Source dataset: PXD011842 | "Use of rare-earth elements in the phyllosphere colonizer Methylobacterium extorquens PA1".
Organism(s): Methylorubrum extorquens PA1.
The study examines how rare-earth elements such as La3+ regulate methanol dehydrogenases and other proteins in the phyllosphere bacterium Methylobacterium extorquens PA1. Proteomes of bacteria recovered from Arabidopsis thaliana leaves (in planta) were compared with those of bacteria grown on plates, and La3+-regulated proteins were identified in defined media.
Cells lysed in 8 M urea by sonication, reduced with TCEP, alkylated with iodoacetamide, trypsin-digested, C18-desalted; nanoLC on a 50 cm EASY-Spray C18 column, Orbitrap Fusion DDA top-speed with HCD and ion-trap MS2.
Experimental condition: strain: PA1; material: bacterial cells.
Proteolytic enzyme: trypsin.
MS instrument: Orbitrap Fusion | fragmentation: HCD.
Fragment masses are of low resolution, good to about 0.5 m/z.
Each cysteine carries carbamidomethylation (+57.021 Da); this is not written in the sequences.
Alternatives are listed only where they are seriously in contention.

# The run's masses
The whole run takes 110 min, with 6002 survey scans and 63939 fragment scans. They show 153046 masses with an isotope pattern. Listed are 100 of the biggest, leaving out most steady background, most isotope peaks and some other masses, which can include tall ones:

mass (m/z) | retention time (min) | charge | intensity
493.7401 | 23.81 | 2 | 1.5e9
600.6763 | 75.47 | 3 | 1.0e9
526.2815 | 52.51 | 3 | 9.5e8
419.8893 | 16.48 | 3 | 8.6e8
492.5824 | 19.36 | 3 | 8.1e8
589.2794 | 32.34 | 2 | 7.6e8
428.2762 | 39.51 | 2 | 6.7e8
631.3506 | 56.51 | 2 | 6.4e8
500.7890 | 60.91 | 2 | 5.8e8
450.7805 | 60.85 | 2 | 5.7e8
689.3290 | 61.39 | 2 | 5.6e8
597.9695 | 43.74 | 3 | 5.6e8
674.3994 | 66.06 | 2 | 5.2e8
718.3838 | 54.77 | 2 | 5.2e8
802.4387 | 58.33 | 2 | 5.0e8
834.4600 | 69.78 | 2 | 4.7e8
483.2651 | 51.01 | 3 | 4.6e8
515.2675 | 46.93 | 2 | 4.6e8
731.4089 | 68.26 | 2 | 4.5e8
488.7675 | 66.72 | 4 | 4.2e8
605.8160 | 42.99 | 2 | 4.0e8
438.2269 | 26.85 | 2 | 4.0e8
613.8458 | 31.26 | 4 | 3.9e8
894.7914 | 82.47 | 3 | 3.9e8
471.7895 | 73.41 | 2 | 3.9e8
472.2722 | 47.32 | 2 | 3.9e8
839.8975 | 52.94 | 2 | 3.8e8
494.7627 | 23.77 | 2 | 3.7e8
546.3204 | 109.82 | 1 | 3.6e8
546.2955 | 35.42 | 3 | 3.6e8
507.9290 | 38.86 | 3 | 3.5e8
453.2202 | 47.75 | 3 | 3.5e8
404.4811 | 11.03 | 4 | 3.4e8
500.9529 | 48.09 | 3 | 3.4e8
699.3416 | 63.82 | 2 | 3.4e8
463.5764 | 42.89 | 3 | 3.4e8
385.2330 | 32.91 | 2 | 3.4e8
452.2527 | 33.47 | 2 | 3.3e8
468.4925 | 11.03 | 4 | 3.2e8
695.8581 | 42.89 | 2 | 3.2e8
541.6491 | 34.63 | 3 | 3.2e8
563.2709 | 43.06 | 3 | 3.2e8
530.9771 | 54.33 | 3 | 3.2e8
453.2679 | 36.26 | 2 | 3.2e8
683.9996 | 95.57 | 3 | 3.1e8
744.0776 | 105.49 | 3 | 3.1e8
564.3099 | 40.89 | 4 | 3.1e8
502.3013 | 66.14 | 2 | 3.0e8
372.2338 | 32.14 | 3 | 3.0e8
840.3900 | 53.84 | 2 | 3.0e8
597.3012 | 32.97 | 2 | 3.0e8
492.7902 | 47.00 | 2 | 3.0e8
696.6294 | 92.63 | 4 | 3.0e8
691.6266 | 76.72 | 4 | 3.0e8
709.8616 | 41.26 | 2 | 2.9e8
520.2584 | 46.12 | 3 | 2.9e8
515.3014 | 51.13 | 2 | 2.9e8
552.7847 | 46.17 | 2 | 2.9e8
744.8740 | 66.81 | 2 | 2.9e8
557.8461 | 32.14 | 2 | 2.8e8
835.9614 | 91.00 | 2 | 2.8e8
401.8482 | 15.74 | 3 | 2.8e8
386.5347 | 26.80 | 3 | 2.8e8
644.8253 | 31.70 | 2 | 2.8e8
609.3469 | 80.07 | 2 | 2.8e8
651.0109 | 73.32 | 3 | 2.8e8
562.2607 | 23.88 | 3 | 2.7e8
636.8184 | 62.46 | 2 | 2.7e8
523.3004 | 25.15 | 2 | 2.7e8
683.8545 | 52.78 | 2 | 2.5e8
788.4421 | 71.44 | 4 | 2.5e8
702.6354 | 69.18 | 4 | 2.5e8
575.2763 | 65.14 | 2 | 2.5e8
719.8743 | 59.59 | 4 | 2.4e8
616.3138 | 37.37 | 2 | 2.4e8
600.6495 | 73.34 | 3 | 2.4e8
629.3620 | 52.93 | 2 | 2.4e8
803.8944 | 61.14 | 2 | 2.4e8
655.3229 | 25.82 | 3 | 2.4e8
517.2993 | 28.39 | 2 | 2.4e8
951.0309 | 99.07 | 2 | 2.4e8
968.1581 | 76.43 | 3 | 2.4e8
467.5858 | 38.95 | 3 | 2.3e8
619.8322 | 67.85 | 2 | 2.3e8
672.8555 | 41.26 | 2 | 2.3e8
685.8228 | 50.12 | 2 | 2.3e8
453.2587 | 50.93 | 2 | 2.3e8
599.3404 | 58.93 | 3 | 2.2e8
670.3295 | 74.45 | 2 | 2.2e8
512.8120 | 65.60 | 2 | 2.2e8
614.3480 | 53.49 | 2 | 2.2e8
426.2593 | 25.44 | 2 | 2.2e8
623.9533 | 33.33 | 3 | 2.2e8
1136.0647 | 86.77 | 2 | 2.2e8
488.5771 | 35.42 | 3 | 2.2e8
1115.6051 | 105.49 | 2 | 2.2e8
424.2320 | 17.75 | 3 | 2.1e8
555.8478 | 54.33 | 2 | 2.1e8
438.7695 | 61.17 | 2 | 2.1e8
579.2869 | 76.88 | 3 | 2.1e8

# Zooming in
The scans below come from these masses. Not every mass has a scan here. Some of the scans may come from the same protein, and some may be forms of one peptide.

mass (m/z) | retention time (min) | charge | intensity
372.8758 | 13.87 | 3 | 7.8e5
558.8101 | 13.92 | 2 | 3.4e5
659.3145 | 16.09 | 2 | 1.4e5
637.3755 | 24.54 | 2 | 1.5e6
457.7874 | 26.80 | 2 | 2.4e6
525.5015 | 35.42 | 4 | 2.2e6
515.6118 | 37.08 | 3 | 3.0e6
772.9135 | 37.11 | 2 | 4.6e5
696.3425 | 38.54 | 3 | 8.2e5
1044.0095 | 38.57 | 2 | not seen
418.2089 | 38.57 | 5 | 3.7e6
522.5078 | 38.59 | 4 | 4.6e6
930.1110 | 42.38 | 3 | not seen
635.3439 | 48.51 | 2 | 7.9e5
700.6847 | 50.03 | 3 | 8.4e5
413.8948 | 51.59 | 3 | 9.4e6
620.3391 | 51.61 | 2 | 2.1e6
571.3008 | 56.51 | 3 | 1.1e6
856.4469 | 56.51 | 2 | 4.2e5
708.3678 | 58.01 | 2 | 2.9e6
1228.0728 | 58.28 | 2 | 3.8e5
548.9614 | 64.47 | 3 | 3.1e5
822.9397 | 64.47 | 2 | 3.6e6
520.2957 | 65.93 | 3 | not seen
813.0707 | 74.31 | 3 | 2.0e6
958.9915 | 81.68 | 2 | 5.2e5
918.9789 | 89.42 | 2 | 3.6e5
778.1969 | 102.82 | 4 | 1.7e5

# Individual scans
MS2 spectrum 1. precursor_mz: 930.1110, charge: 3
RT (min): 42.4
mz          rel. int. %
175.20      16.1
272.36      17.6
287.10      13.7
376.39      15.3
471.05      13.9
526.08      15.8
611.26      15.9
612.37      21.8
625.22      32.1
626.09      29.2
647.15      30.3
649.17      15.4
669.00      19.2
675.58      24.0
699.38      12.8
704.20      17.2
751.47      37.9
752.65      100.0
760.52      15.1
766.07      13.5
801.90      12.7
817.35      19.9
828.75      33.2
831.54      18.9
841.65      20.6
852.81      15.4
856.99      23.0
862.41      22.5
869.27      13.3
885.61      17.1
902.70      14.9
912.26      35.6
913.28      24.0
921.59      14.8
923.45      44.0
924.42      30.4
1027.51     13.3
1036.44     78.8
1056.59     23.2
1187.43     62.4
Rank 1: VLTEGFHNESPTFAPNGQYVMFFR [outside chance]
From: Tol-Pal system protein TolB (tolB, A0AAX3WHL1, Methylorubrum extorquens), if the peptide is right
Assignments: 1036.44 b19-H2O 2+, 647.15 b6, 862.41 y6, 175.20 y1, 766.07 b14 2+, 1027.51 b9, 699.38 y5

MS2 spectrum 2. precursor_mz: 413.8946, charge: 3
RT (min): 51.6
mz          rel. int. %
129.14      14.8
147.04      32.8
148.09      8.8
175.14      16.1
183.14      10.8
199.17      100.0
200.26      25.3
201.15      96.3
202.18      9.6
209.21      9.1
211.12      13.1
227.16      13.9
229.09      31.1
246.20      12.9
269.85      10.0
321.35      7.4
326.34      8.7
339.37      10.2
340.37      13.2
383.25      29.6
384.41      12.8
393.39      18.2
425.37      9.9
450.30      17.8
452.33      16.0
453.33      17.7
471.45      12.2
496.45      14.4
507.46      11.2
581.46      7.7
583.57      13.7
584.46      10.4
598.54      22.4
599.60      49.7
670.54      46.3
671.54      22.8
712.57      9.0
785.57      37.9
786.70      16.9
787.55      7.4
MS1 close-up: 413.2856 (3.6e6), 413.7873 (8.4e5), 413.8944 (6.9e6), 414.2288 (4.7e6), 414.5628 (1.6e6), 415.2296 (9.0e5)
Rank 1: LLDLDSSLHAR [secure]
From: DUF3597 domain-containing protein (KEC54_25235, A0AAX3WFK1, Methylorubrum extorquens)
Assignments: 199.17 a2, 670.54 y6, 785.57 y7, 383.25 y3, 671.54 y6 iso1, 393.39 y7 2+, 786.70 y7 iso1, 175.14 y1, 496.45 y4, 227.16 b2, 583.57 y5, 246.20 y2, 507.46 y9 2+, 209.21 b2-H2O

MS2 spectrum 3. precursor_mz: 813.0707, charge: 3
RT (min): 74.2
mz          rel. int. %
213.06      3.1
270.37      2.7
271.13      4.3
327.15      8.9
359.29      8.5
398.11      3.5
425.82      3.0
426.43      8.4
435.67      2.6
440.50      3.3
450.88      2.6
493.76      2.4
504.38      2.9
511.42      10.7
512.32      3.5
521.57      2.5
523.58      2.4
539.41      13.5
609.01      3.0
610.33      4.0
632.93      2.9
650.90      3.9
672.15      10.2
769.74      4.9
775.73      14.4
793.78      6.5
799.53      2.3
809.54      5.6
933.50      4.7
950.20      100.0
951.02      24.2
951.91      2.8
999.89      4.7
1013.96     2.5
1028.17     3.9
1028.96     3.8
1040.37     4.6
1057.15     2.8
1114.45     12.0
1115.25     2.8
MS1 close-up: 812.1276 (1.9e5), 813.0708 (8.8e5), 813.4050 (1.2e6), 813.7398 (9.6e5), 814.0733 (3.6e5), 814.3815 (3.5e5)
Rank 1: LPDGGVPSEGADAEAAADRIADIAR [probable]
From: PIG-L family deacetylase (KEC54_06950, A0AAX3WK83, Methylorubrum extorquens)
Assignments: 950.20 y19 2+, 775.73 y24 3+, 539.41 b6, 1114.45 y23 2+, 511.42 a6, 672.15 y13 2+, 359.29 y3, 793.78 y16 2+, 999.89 y20 2+, 1040.37 b22 2+, 1028.17 y21 2+, 440.50 b5

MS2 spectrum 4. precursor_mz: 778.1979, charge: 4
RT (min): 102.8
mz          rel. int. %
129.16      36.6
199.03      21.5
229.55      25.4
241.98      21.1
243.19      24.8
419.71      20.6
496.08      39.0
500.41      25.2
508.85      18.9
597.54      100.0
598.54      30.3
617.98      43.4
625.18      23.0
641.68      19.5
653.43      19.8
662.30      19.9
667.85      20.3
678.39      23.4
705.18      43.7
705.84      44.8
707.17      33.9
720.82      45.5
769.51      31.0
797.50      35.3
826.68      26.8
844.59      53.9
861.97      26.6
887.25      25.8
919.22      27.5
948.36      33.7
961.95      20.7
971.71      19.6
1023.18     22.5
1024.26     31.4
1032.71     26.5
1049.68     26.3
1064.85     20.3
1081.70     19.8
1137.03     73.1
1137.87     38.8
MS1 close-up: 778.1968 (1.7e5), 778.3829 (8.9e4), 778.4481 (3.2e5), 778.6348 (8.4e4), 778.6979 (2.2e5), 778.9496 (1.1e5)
Rank 1: PPSVAGAPDLSGLIELSRDPALDLKPVILR [probable]
From: DUF2336 domain-containing protein (KEC54_03795, A0AAX3WH94, Methylorubrum extorquens)
Assignments: 597.54 y5, 1137.03 b23 2+, 844.59 y23 3+ or y15-H2O 2+, 617.98 y11 2+, 707.17 y19 3+, 598.54 y5 iso1, 1049.68 b12, 887.25 y25 3+, 500.41 y4

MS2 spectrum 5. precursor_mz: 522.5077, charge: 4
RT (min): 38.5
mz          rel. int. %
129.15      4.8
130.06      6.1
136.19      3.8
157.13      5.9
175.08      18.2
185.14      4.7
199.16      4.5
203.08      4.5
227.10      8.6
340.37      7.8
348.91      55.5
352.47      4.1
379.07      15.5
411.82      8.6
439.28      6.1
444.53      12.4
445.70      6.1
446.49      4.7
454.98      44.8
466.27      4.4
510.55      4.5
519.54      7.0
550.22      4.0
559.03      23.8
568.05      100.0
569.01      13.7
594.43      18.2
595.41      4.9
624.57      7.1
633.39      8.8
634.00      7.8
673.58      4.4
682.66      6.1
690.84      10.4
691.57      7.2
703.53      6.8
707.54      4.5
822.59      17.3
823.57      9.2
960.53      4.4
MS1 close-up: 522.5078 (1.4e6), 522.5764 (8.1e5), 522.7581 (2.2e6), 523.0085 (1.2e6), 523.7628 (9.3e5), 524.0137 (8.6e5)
Rank 1: SLHGAGALDMPEPDHRLDR [secure]
From: DUF485 domain-containing protein (KEC54_14485, A0A2N9ARI5, Methylorubrum extorquens)
Assignments: 568.05 y9 2+, 348.91 y5 2+, 454.98 y7 2+, 175.08 y1, 594.43 b7, 822.59 b9, 379.07 y9 3+, 690.84 y11 2+, 823.57 b9 iso1, 633.39 y10 2+, 411.82 b9 2+, 519.54 y8 2+, 157.13 y1-H2O, 595.41 b7 iso1, 707.54 b8, 466.27 b5

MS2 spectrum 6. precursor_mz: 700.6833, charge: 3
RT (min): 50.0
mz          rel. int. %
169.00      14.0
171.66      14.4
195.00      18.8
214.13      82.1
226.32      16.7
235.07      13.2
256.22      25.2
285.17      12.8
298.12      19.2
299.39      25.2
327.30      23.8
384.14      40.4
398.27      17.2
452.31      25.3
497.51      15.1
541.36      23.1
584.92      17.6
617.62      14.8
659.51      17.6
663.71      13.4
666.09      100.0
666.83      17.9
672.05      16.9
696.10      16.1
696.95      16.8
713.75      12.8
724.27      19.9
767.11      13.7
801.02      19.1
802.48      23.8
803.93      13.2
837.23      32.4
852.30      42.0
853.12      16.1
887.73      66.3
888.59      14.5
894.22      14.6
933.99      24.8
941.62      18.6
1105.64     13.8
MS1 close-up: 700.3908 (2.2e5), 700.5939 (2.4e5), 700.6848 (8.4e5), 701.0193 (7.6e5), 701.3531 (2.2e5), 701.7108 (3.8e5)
Rank 1: AAALAVASDPKSDLGCSPVDR [secure]
From: Secreted protein (KEC54_22260, A0AAX3WCR0, Methylorubrum extorquens)
Assignments: 666.09 y12 2+, 214.13 b3, 887.73 y17 2+, 852.30 y16 2+, 452.31 y8 2+, 327.30 b4, 802.48 y15 2+, 398.27 b5, 497.51 b6, 617.62 y11 2+, 1105.64 y10, 767.11 y14 2+

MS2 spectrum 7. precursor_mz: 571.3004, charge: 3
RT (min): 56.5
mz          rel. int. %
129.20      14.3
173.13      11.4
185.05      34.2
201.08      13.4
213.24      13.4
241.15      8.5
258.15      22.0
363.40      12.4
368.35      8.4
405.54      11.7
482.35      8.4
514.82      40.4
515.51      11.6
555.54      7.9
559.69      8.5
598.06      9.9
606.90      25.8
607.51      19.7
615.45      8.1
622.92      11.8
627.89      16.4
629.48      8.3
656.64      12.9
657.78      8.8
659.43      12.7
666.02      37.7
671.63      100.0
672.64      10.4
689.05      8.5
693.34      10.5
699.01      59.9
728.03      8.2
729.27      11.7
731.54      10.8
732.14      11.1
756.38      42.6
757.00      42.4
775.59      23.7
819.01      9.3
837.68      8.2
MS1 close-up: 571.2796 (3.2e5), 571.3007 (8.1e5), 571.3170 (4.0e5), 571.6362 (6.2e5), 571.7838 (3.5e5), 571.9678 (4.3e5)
Rank 1: AEGLEALGWRPAQASR [probable]
From: Putative UDP-glucose 4-epimerase (TK0001_3896, A0A2N9AT63, Methylorubrum extorquens)
Assignments: 671.63 y12 2+, 756.38 y14 2+, 514.82 y9 2+, 606.90 y11 2+, 258.15 b3, 201.08 b2, 173.13 a2, 629.48 y6, 728.03 y13 2+

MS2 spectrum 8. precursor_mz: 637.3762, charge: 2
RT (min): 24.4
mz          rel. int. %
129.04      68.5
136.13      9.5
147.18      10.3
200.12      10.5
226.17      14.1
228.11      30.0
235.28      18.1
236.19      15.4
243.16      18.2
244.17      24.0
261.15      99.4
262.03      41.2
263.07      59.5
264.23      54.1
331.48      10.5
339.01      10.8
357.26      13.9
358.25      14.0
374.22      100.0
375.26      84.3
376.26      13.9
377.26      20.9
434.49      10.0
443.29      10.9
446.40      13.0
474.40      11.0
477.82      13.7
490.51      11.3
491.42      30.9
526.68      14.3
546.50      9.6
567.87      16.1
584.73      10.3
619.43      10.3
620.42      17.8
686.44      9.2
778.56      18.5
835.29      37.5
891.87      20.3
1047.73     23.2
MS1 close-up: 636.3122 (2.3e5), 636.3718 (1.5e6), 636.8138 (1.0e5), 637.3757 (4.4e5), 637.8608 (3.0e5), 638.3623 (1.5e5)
Rank 1: unidentified

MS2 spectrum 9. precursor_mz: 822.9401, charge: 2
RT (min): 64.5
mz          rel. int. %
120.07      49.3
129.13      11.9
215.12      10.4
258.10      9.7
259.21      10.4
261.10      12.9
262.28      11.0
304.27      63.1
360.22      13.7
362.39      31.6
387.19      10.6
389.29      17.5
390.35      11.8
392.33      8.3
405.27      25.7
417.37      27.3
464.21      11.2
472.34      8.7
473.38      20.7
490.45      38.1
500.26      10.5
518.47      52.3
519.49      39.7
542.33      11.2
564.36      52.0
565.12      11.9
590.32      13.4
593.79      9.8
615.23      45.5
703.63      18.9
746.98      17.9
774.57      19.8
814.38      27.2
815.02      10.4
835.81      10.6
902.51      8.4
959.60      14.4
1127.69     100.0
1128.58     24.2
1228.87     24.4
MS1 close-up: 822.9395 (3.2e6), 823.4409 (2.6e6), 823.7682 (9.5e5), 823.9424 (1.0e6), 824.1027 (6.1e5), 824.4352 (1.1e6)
Rank 1: GVFLTPAGQALAEQSR [secure]
From: Transcriptional regulator MntR (mntR, A0A1P8QQV4, Methylorubrum extorquens)
Assignments: 1127.69 y11, 304.27 b3, 518.47 b5, 564.36 y11 2+, 120.07 imm. F, 615.23 y12 2+ or b6, 490.45 a5, 417.37 b4, 814.38 precursor-H2O 2+, 1228.87 y12, 1128.58 y11 iso1, 774.57 y7, 703.63 y6, 389.29 a4, 959.60 y9, 590.32 y5, 129.13 a2, 500.26 b5-H2O, 902.51 y8

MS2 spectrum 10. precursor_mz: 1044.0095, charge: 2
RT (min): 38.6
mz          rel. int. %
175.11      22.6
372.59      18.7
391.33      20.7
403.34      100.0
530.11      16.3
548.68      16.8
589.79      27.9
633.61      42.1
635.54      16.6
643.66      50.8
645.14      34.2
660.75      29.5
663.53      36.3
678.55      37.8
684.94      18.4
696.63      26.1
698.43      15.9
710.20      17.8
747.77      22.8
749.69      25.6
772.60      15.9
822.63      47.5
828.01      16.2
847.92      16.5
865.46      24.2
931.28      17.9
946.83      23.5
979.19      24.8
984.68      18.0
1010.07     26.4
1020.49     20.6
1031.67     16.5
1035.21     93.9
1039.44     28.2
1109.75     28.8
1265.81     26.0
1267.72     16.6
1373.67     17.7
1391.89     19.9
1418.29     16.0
The same neutral mass as scan 5, in a different charge state and at about the same time. Shared peaks include scan 5's b9, y1 and y10 2+.
Rank 1: SLHGAGALDMPEPDHRLDR [probable]
From: DUF485 domain-containing protein (KEC54_14485, A0A2N9ARI5, Methylorubrum extorquens)
Assignments: 403.34 y3, 1035.21 precursor-H2O 2+, 822.63 b9, 633.61 y10 2+, 678.55 y5-H2O, 696.63 y5, 1265.81 y10, 747.77 y12 2+, 175.11 y1, 1391.89 b14, 1373.67 b14-H2O

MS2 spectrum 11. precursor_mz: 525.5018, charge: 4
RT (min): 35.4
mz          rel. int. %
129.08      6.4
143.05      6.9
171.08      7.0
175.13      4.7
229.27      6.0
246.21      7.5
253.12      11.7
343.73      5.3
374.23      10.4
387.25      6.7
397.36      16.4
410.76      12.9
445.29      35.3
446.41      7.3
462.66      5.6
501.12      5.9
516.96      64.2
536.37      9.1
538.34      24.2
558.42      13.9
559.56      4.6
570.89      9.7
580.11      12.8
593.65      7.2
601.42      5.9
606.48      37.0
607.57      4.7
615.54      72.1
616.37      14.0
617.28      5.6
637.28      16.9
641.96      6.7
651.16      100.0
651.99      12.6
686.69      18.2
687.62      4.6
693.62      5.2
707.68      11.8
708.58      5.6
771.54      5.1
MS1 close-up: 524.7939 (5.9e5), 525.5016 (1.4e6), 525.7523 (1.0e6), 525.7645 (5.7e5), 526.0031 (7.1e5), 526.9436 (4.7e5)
Rank 1: HDPHCDHTASAAIAGLAQAR [secure]
From: PIG-L family deacetylase (KEC54_06950, A0AAX3WK83, Methylorubrum extorquens)
Assignments: 651.16 b12 2+, 615.54 y6 or b11 2+, 606.48 b11-H2O 2+, 445.29 y4, 538.34 y16 3+, 558.42 y5, 410.76 b11 3+, 580.11 b10 2+, 707.68 b13 2+, 253.12 b2, 374.23 y3, 570.89 b10-H2O 2+, 536.37 b9 2+, 246.21 y2, 446.41 y4 iso1, 229.27 y2-NH3, 343.73 y7 2+, 771.54 b15 2+, 175.13 y1, 559.56 y5 iso1

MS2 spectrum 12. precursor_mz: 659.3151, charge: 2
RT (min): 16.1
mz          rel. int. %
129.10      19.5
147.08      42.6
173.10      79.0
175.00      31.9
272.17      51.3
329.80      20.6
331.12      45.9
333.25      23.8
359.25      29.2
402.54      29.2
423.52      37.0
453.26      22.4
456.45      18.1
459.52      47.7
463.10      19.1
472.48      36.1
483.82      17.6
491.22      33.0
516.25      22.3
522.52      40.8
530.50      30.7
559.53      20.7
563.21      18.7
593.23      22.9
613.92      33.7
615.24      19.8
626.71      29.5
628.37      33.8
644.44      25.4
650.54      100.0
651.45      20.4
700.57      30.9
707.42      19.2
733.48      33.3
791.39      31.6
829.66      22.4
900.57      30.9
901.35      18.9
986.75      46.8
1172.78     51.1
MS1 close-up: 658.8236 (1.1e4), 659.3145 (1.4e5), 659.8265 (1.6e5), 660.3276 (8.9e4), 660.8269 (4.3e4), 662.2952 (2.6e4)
Rank 1: SIAEAEPERCR [secure]
From: Thymidylate kinase (tmk, A0AAX3WMJ0, Methylorubrum extorquens)
Assignments: 650.54 precursor-H2O 2+, 173.10 a2, 272.17 b3, 459.52 y7 2+, 472.48 b5, 491.22 y3, 175.00 y1, 359.25 y5 2+, 559.53 y9 2+

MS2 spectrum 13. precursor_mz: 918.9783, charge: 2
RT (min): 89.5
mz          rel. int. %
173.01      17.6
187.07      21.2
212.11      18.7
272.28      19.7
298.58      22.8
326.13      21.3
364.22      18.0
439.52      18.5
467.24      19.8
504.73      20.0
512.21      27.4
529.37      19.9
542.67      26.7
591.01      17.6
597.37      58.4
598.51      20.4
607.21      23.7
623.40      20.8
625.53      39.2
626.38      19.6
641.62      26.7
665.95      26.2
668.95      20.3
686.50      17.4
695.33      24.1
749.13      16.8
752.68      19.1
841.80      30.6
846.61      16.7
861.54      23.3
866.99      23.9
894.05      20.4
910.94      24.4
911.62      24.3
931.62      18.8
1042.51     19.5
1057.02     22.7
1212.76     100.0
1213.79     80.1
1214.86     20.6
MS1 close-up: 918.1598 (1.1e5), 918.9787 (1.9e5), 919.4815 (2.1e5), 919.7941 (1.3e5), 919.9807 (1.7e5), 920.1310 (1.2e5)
Rank 1: WPDLLPALGEGQGQEVK [uncertain]
From: Thymidylate kinase (tmk, A0AAX3WMJ0, Methylorubrum extorquens), if the peptide is right
Assignments: 1212.76 y12, 1213.79 y12 iso1, 597.37 a5, 625.53 b5, 512.21 b4, 607.21 y12 2+ or b5-H2O, 626.38 b5 iso1, 931.62 y9

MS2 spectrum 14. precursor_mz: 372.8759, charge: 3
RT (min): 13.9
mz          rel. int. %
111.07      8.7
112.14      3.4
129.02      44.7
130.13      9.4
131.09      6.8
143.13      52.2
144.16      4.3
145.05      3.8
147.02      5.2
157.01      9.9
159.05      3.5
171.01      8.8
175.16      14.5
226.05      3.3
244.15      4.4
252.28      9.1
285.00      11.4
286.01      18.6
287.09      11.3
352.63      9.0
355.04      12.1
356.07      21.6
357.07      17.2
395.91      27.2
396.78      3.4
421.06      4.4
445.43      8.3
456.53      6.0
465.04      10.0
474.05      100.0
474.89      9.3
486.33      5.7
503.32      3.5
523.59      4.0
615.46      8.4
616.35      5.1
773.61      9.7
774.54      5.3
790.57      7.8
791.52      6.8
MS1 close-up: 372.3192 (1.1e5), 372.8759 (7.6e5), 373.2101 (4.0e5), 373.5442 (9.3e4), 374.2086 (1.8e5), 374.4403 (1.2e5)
Rank 1: AVGVSAETARR [secure]
From: Transcriptional regulator MntR (mntR, A0A1P8QQV4, Methylorubrum extorquens)
Assignments: 474.05 y9 2+, 143.13 a2, 395.91 y7 2+, 175.16 y1, 252.28 y4 2+, 352.63 y6 2+, 171.01 b2, 445.43 y8 2+, 790.57 y7, 486.33 y4-NH3, 523.59 y10 2+, 503.32 y4

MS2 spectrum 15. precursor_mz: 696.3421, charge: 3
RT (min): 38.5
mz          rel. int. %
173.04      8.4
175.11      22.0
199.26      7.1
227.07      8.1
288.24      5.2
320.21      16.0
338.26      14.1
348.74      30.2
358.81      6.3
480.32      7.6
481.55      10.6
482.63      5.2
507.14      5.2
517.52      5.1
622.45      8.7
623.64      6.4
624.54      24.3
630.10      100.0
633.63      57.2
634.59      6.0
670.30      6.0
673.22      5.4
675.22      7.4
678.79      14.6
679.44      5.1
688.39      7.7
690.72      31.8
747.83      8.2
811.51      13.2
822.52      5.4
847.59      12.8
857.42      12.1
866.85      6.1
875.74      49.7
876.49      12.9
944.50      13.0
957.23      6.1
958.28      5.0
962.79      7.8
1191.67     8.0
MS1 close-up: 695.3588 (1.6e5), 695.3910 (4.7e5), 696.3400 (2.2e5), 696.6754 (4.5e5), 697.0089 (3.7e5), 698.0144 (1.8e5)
Same neutral mass as scan 10, in a different charge state and at about the same time. Recurring here: scan 10's b9, y1, y10 2+ and y12 2+.
Rank 1: SLHGAGALDMPEPDHRLDR [probable]
From: DUF485 domain-containing protein (KEC54_14485, A0A2N9ARI5, Methylorubrum extorquens)
Assignments: 630.10 b13-H2O 2+ or y17 3+, 633.63 y10 2+, 875.74 y16 2+, 348.74 y5 2+, 624.54 y10-H2O 2+, 175.11 y1, 320.21 b3-H2O, 338.26 b3, 811.51 y6, 173.04 a2, 747.83 y12 2+, 957.23 b18 2+, 822.52 b9

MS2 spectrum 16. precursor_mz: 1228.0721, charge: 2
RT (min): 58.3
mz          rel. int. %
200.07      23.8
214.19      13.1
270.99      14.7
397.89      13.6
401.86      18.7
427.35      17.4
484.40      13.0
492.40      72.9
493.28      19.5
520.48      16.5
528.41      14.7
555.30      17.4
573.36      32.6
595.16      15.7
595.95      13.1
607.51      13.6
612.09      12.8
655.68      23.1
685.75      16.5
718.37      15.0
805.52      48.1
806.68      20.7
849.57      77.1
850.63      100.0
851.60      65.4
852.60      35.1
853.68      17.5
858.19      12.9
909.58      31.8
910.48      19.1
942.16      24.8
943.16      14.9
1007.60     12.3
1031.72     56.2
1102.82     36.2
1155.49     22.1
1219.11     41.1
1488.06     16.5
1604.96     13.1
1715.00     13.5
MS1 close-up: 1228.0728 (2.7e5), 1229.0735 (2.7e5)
Rank 1: AQAGSSAPAPLSEADAPEPTDPYGR [probable]
From: a variant or close relative of Putative UDP-glucose 4-epimerase (TK0001_3896, A0A2N9AT63, Methylorubrum extorquens)
Assignments: 492.40 y4, 1031.72 y9, 805.52 y7, 1219.11 precursor-H2O 2+, 1102.82 y10, 573.36 b7, 942.16 y18 2+, 200.07 b2, 806.68 y7 iso1, 493.28 y4 iso1, 555.30 b7-H2O, 270.99 b3, 607.51 y5, 1715.00 y16, 214.19 y2-H2O, 484.40 b6-H2O, 858.19 y16 2+

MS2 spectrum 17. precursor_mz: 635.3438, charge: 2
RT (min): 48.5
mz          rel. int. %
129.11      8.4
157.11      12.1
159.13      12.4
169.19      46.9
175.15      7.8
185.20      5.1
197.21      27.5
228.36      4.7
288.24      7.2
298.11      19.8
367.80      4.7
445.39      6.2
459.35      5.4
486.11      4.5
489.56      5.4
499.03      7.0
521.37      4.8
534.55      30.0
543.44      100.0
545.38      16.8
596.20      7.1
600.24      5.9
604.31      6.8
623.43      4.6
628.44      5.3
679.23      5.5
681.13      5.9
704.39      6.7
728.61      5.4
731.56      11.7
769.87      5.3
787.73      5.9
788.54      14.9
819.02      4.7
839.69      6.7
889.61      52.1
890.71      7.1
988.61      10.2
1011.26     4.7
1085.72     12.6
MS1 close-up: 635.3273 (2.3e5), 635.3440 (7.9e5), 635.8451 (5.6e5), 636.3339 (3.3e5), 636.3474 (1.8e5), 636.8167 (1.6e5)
Rank 1: ALPVTGADGAELR [secure]
From: Putative glycosyl transferase (TK0001_4075, A0A2N9ATL1, Methylorubrum extorquens)
Assignments: 543.44 y11 2+, 889.61 y9, 534.55 y11-H2O 2+, 545.38 y5, 788.54 y8, 1085.72 y11, 157.11 a2 or y1-H2O, 731.56 y7, 988.61 y10, 175.15 y1, 288.24 y2, 890.71 y9 iso1, 445.39 y9 2+, 600.24 y12 2+, 185.20 b2, 521.37 b6-H2O

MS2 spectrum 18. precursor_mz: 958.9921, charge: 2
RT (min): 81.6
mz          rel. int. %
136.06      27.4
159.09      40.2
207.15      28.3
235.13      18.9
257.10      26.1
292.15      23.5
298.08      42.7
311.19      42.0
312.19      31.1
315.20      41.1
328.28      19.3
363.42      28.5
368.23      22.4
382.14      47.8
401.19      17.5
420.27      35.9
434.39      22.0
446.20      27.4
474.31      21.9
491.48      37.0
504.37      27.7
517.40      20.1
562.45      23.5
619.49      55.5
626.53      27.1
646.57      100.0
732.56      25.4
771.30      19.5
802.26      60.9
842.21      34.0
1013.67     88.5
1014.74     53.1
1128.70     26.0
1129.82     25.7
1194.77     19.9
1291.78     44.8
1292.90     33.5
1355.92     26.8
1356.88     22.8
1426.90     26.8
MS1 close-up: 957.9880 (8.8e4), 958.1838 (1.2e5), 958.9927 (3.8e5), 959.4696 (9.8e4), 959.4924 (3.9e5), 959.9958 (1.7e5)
Rank 1: AYQGAAGGLDPALIDSLER [secure]
From: Thymidylate kinase (tmk, A0AAX3WMJ0, Methylorubrum extorquens)
Assignments: 1013.67 y9, 619.49 y5 or b7, 1014.74 y9 iso1, 491.48 b5, 420.27 b4, 842.21 y17 2+, 363.42 b3, 207.15 a2, 504.37 y4, 136.06 imm. Y, 1355.92 y13, 1426.90 y14, 1128.70 y10, 732.56 y6, 562.45 b6, 1356.88 y13 iso1, 474.31 b5-NH3, 235.13 b2

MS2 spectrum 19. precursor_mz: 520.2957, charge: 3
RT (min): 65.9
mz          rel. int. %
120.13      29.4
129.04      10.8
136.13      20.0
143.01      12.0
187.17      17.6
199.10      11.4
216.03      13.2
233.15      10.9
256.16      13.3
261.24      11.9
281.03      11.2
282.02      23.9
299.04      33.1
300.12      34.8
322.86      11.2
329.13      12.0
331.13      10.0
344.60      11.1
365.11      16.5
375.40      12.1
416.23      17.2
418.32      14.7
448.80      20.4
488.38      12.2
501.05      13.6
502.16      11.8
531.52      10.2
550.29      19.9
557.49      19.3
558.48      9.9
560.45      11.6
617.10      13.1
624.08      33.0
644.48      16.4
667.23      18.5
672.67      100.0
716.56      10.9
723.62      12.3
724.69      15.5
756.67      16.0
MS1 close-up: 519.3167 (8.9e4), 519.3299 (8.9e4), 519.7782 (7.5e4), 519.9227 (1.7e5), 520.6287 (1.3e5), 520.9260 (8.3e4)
Rank 1: TNPFVLQDLSIRR [secure]
From: Putative glycosyl transferase (TK0001_4075, A0A2N9ATL1, Methylorubrum extorquens)
Assignments: 672.67 y11 2+, 624.08 y10 2+, 120.13 imm. F, 550.29 y9 2+, 644.48 y5, 501.05 y8 2+, 216.03 b2, 199.10 b2-NH3, 322.86 y5 2+, 531.52 y4, 331.13 y2

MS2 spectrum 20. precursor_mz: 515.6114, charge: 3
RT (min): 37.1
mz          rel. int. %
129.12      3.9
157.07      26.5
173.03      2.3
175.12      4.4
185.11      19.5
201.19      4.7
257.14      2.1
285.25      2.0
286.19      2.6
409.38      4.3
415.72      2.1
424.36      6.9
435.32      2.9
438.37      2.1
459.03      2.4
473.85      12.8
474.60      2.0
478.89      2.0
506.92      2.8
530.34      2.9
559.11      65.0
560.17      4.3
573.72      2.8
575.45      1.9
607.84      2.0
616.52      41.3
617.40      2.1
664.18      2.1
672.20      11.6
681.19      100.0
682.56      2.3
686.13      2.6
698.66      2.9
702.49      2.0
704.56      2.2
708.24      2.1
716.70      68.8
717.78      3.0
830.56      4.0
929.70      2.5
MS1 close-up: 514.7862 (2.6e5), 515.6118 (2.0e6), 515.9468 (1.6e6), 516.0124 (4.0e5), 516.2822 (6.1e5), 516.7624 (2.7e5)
Rank 1: LAEDGLVQQRPYR [secure]
From: Transcriptional regulator MntR (mntR, A0A1P8QQV4, Methylorubrum extorquens)
Assignments: 681.19 y11 2+, 716.70 y12 2+, 559.11 y9 2+, 616.52 y10 2+, 157.07 y1-H2O or a2, 185.11 b2, 473.85 y7 2+, 672.20 y11-H2O 2+ or y11-NH3 2+, 424.36 y6 2+, 175.12 y1, 530.34 y8 2+, 435.32 y3, 686.13 b12 2+, 286.19 a3

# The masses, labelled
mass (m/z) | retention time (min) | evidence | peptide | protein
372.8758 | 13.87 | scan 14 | AVGVSAETARR | mntR
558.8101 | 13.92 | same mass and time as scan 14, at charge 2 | AVGVSAETARR | mntR
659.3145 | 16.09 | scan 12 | SIAEAEPERCR | tmk
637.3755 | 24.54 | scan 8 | unknown | -
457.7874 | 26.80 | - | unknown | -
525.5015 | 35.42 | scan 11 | HDPHCDHTASAAIAGLAQAR | PIG-L family deacetylase (A0AAX3WK83)
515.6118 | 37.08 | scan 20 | LAEDGLVQQRPYR | mntR
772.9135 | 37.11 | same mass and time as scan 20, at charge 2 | LAEDGLVQQRPYR | mntR
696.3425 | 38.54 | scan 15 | SLHGAGALDMPEPDHRLDR | DUF485 domain-containing protein (A0A2N9ARI5)
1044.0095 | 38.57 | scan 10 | SLHGAGALDMPEPDHRLDR | DUF485 domain-containing protein (A0A2N9ARI5)
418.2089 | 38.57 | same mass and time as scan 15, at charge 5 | SLHGAGALDMPEPDHRLDR | DUF485 domain-containing protein (A0A2N9ARI5)
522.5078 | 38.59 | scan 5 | SLHGAGALDMPEPDHRLDR | DUF485 domain-containing protein (A0A2N9ARI5)
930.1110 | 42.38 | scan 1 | VLTEGFHNESPTFAPNGQYVMFFR (only a guess) | tolB, if the peptide is right
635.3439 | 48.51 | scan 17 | ALPVTGADGAELR | Putative glycosyl transferase (A0A2N9ATL1)
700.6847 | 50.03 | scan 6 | AAALAVASDPKSDLGCSPVDR | Secreted protein (A0AAX3WCR0)
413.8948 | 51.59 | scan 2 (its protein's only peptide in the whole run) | LLDLDSSLHAR | DUF3597 domain-containing protein (A0AAX3WFK1) (rests on one peptide)
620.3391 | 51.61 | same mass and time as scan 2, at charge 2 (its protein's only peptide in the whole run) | LLDLDSSLHAR | DUF3597 domain-containing protein (A0AAX3WFK1) (rests on one peptide)
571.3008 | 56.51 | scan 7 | AEGLEALGWRPAQASR | Putative UDP-glucose 4-epimerase (A0A2N9AT63)
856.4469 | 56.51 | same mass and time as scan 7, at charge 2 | AEGLEALGWRPAQASR | Putative UDP-glucose 4-epimerase (A0A2N9AT63)
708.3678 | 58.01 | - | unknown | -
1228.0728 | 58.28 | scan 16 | AQAGSSAPAPLSEADAPEPTDPYGR | a variant or close relative of Putative UDP-glucose 4-epimerase (A0A2N9AT63)
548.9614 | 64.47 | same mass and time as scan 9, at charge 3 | GVFLTPAGQALAEQSR | mntR
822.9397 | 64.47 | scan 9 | GVFLTPAGQALAEQSR | mntR
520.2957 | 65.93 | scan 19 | TNPFVLQDLSIRR | Putative glycosyl transferase (A0A2N9ATL1)
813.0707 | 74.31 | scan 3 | LPDGGVPSEGADAEAAADRIADIAR | PIG-L family deacetylase (A0AAX3WK83)
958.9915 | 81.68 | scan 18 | AYQGAAGGLDPALIDSLER | tmk
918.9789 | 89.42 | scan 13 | WPDLLPALGEGQGQEVK (uncertain) | tmk, if the peptide is right
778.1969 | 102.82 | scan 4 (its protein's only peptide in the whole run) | PPSVAGAPDLSGLIELSRDPALDLKPVILR | DUF2336 domain-containing protein (A0AAX3WH94) (rests on one peptide)

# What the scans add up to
- Scans 3 and 11: 2 peptides of PIG-L family deacetylase (KEC54_06950, A0AAX3WK83, Methylorubrum extorquens). These scans cover residues 106-130 and 143-162 of its 245 residues.
- Scans 7 and 16: 2 peptides of Putative UDP-glucose 4-epimerase (TK0001_3896, A0A2N9AT63, Methylorubrum extorquens) or of its close relatives.
- Scans 9, 14 and 20: 3 peptides of Transcriptional regulator MntR (mntR, A0A1P8QQV4, Methylorubrum extorquens). These scans cover residues 91-119 and 131-141 of its 166 residues.
- Scans 12 and 18: 2 peptides of Thymidylate kinase (tmk, A0AAX3WMJ0, Methylorubrum extorquens). These scans cover residues 109-127 and 181-191 of its 244 residues. Scan 13 may belong here too.
- Scans 17 and 19: 2 peptides of Putative glycosyl transferase (TK0001_4075, A0A2N9ATL1, Methylorubrum extorquens). These scans cover residues 15-27 and 100-112 of its 717 residues.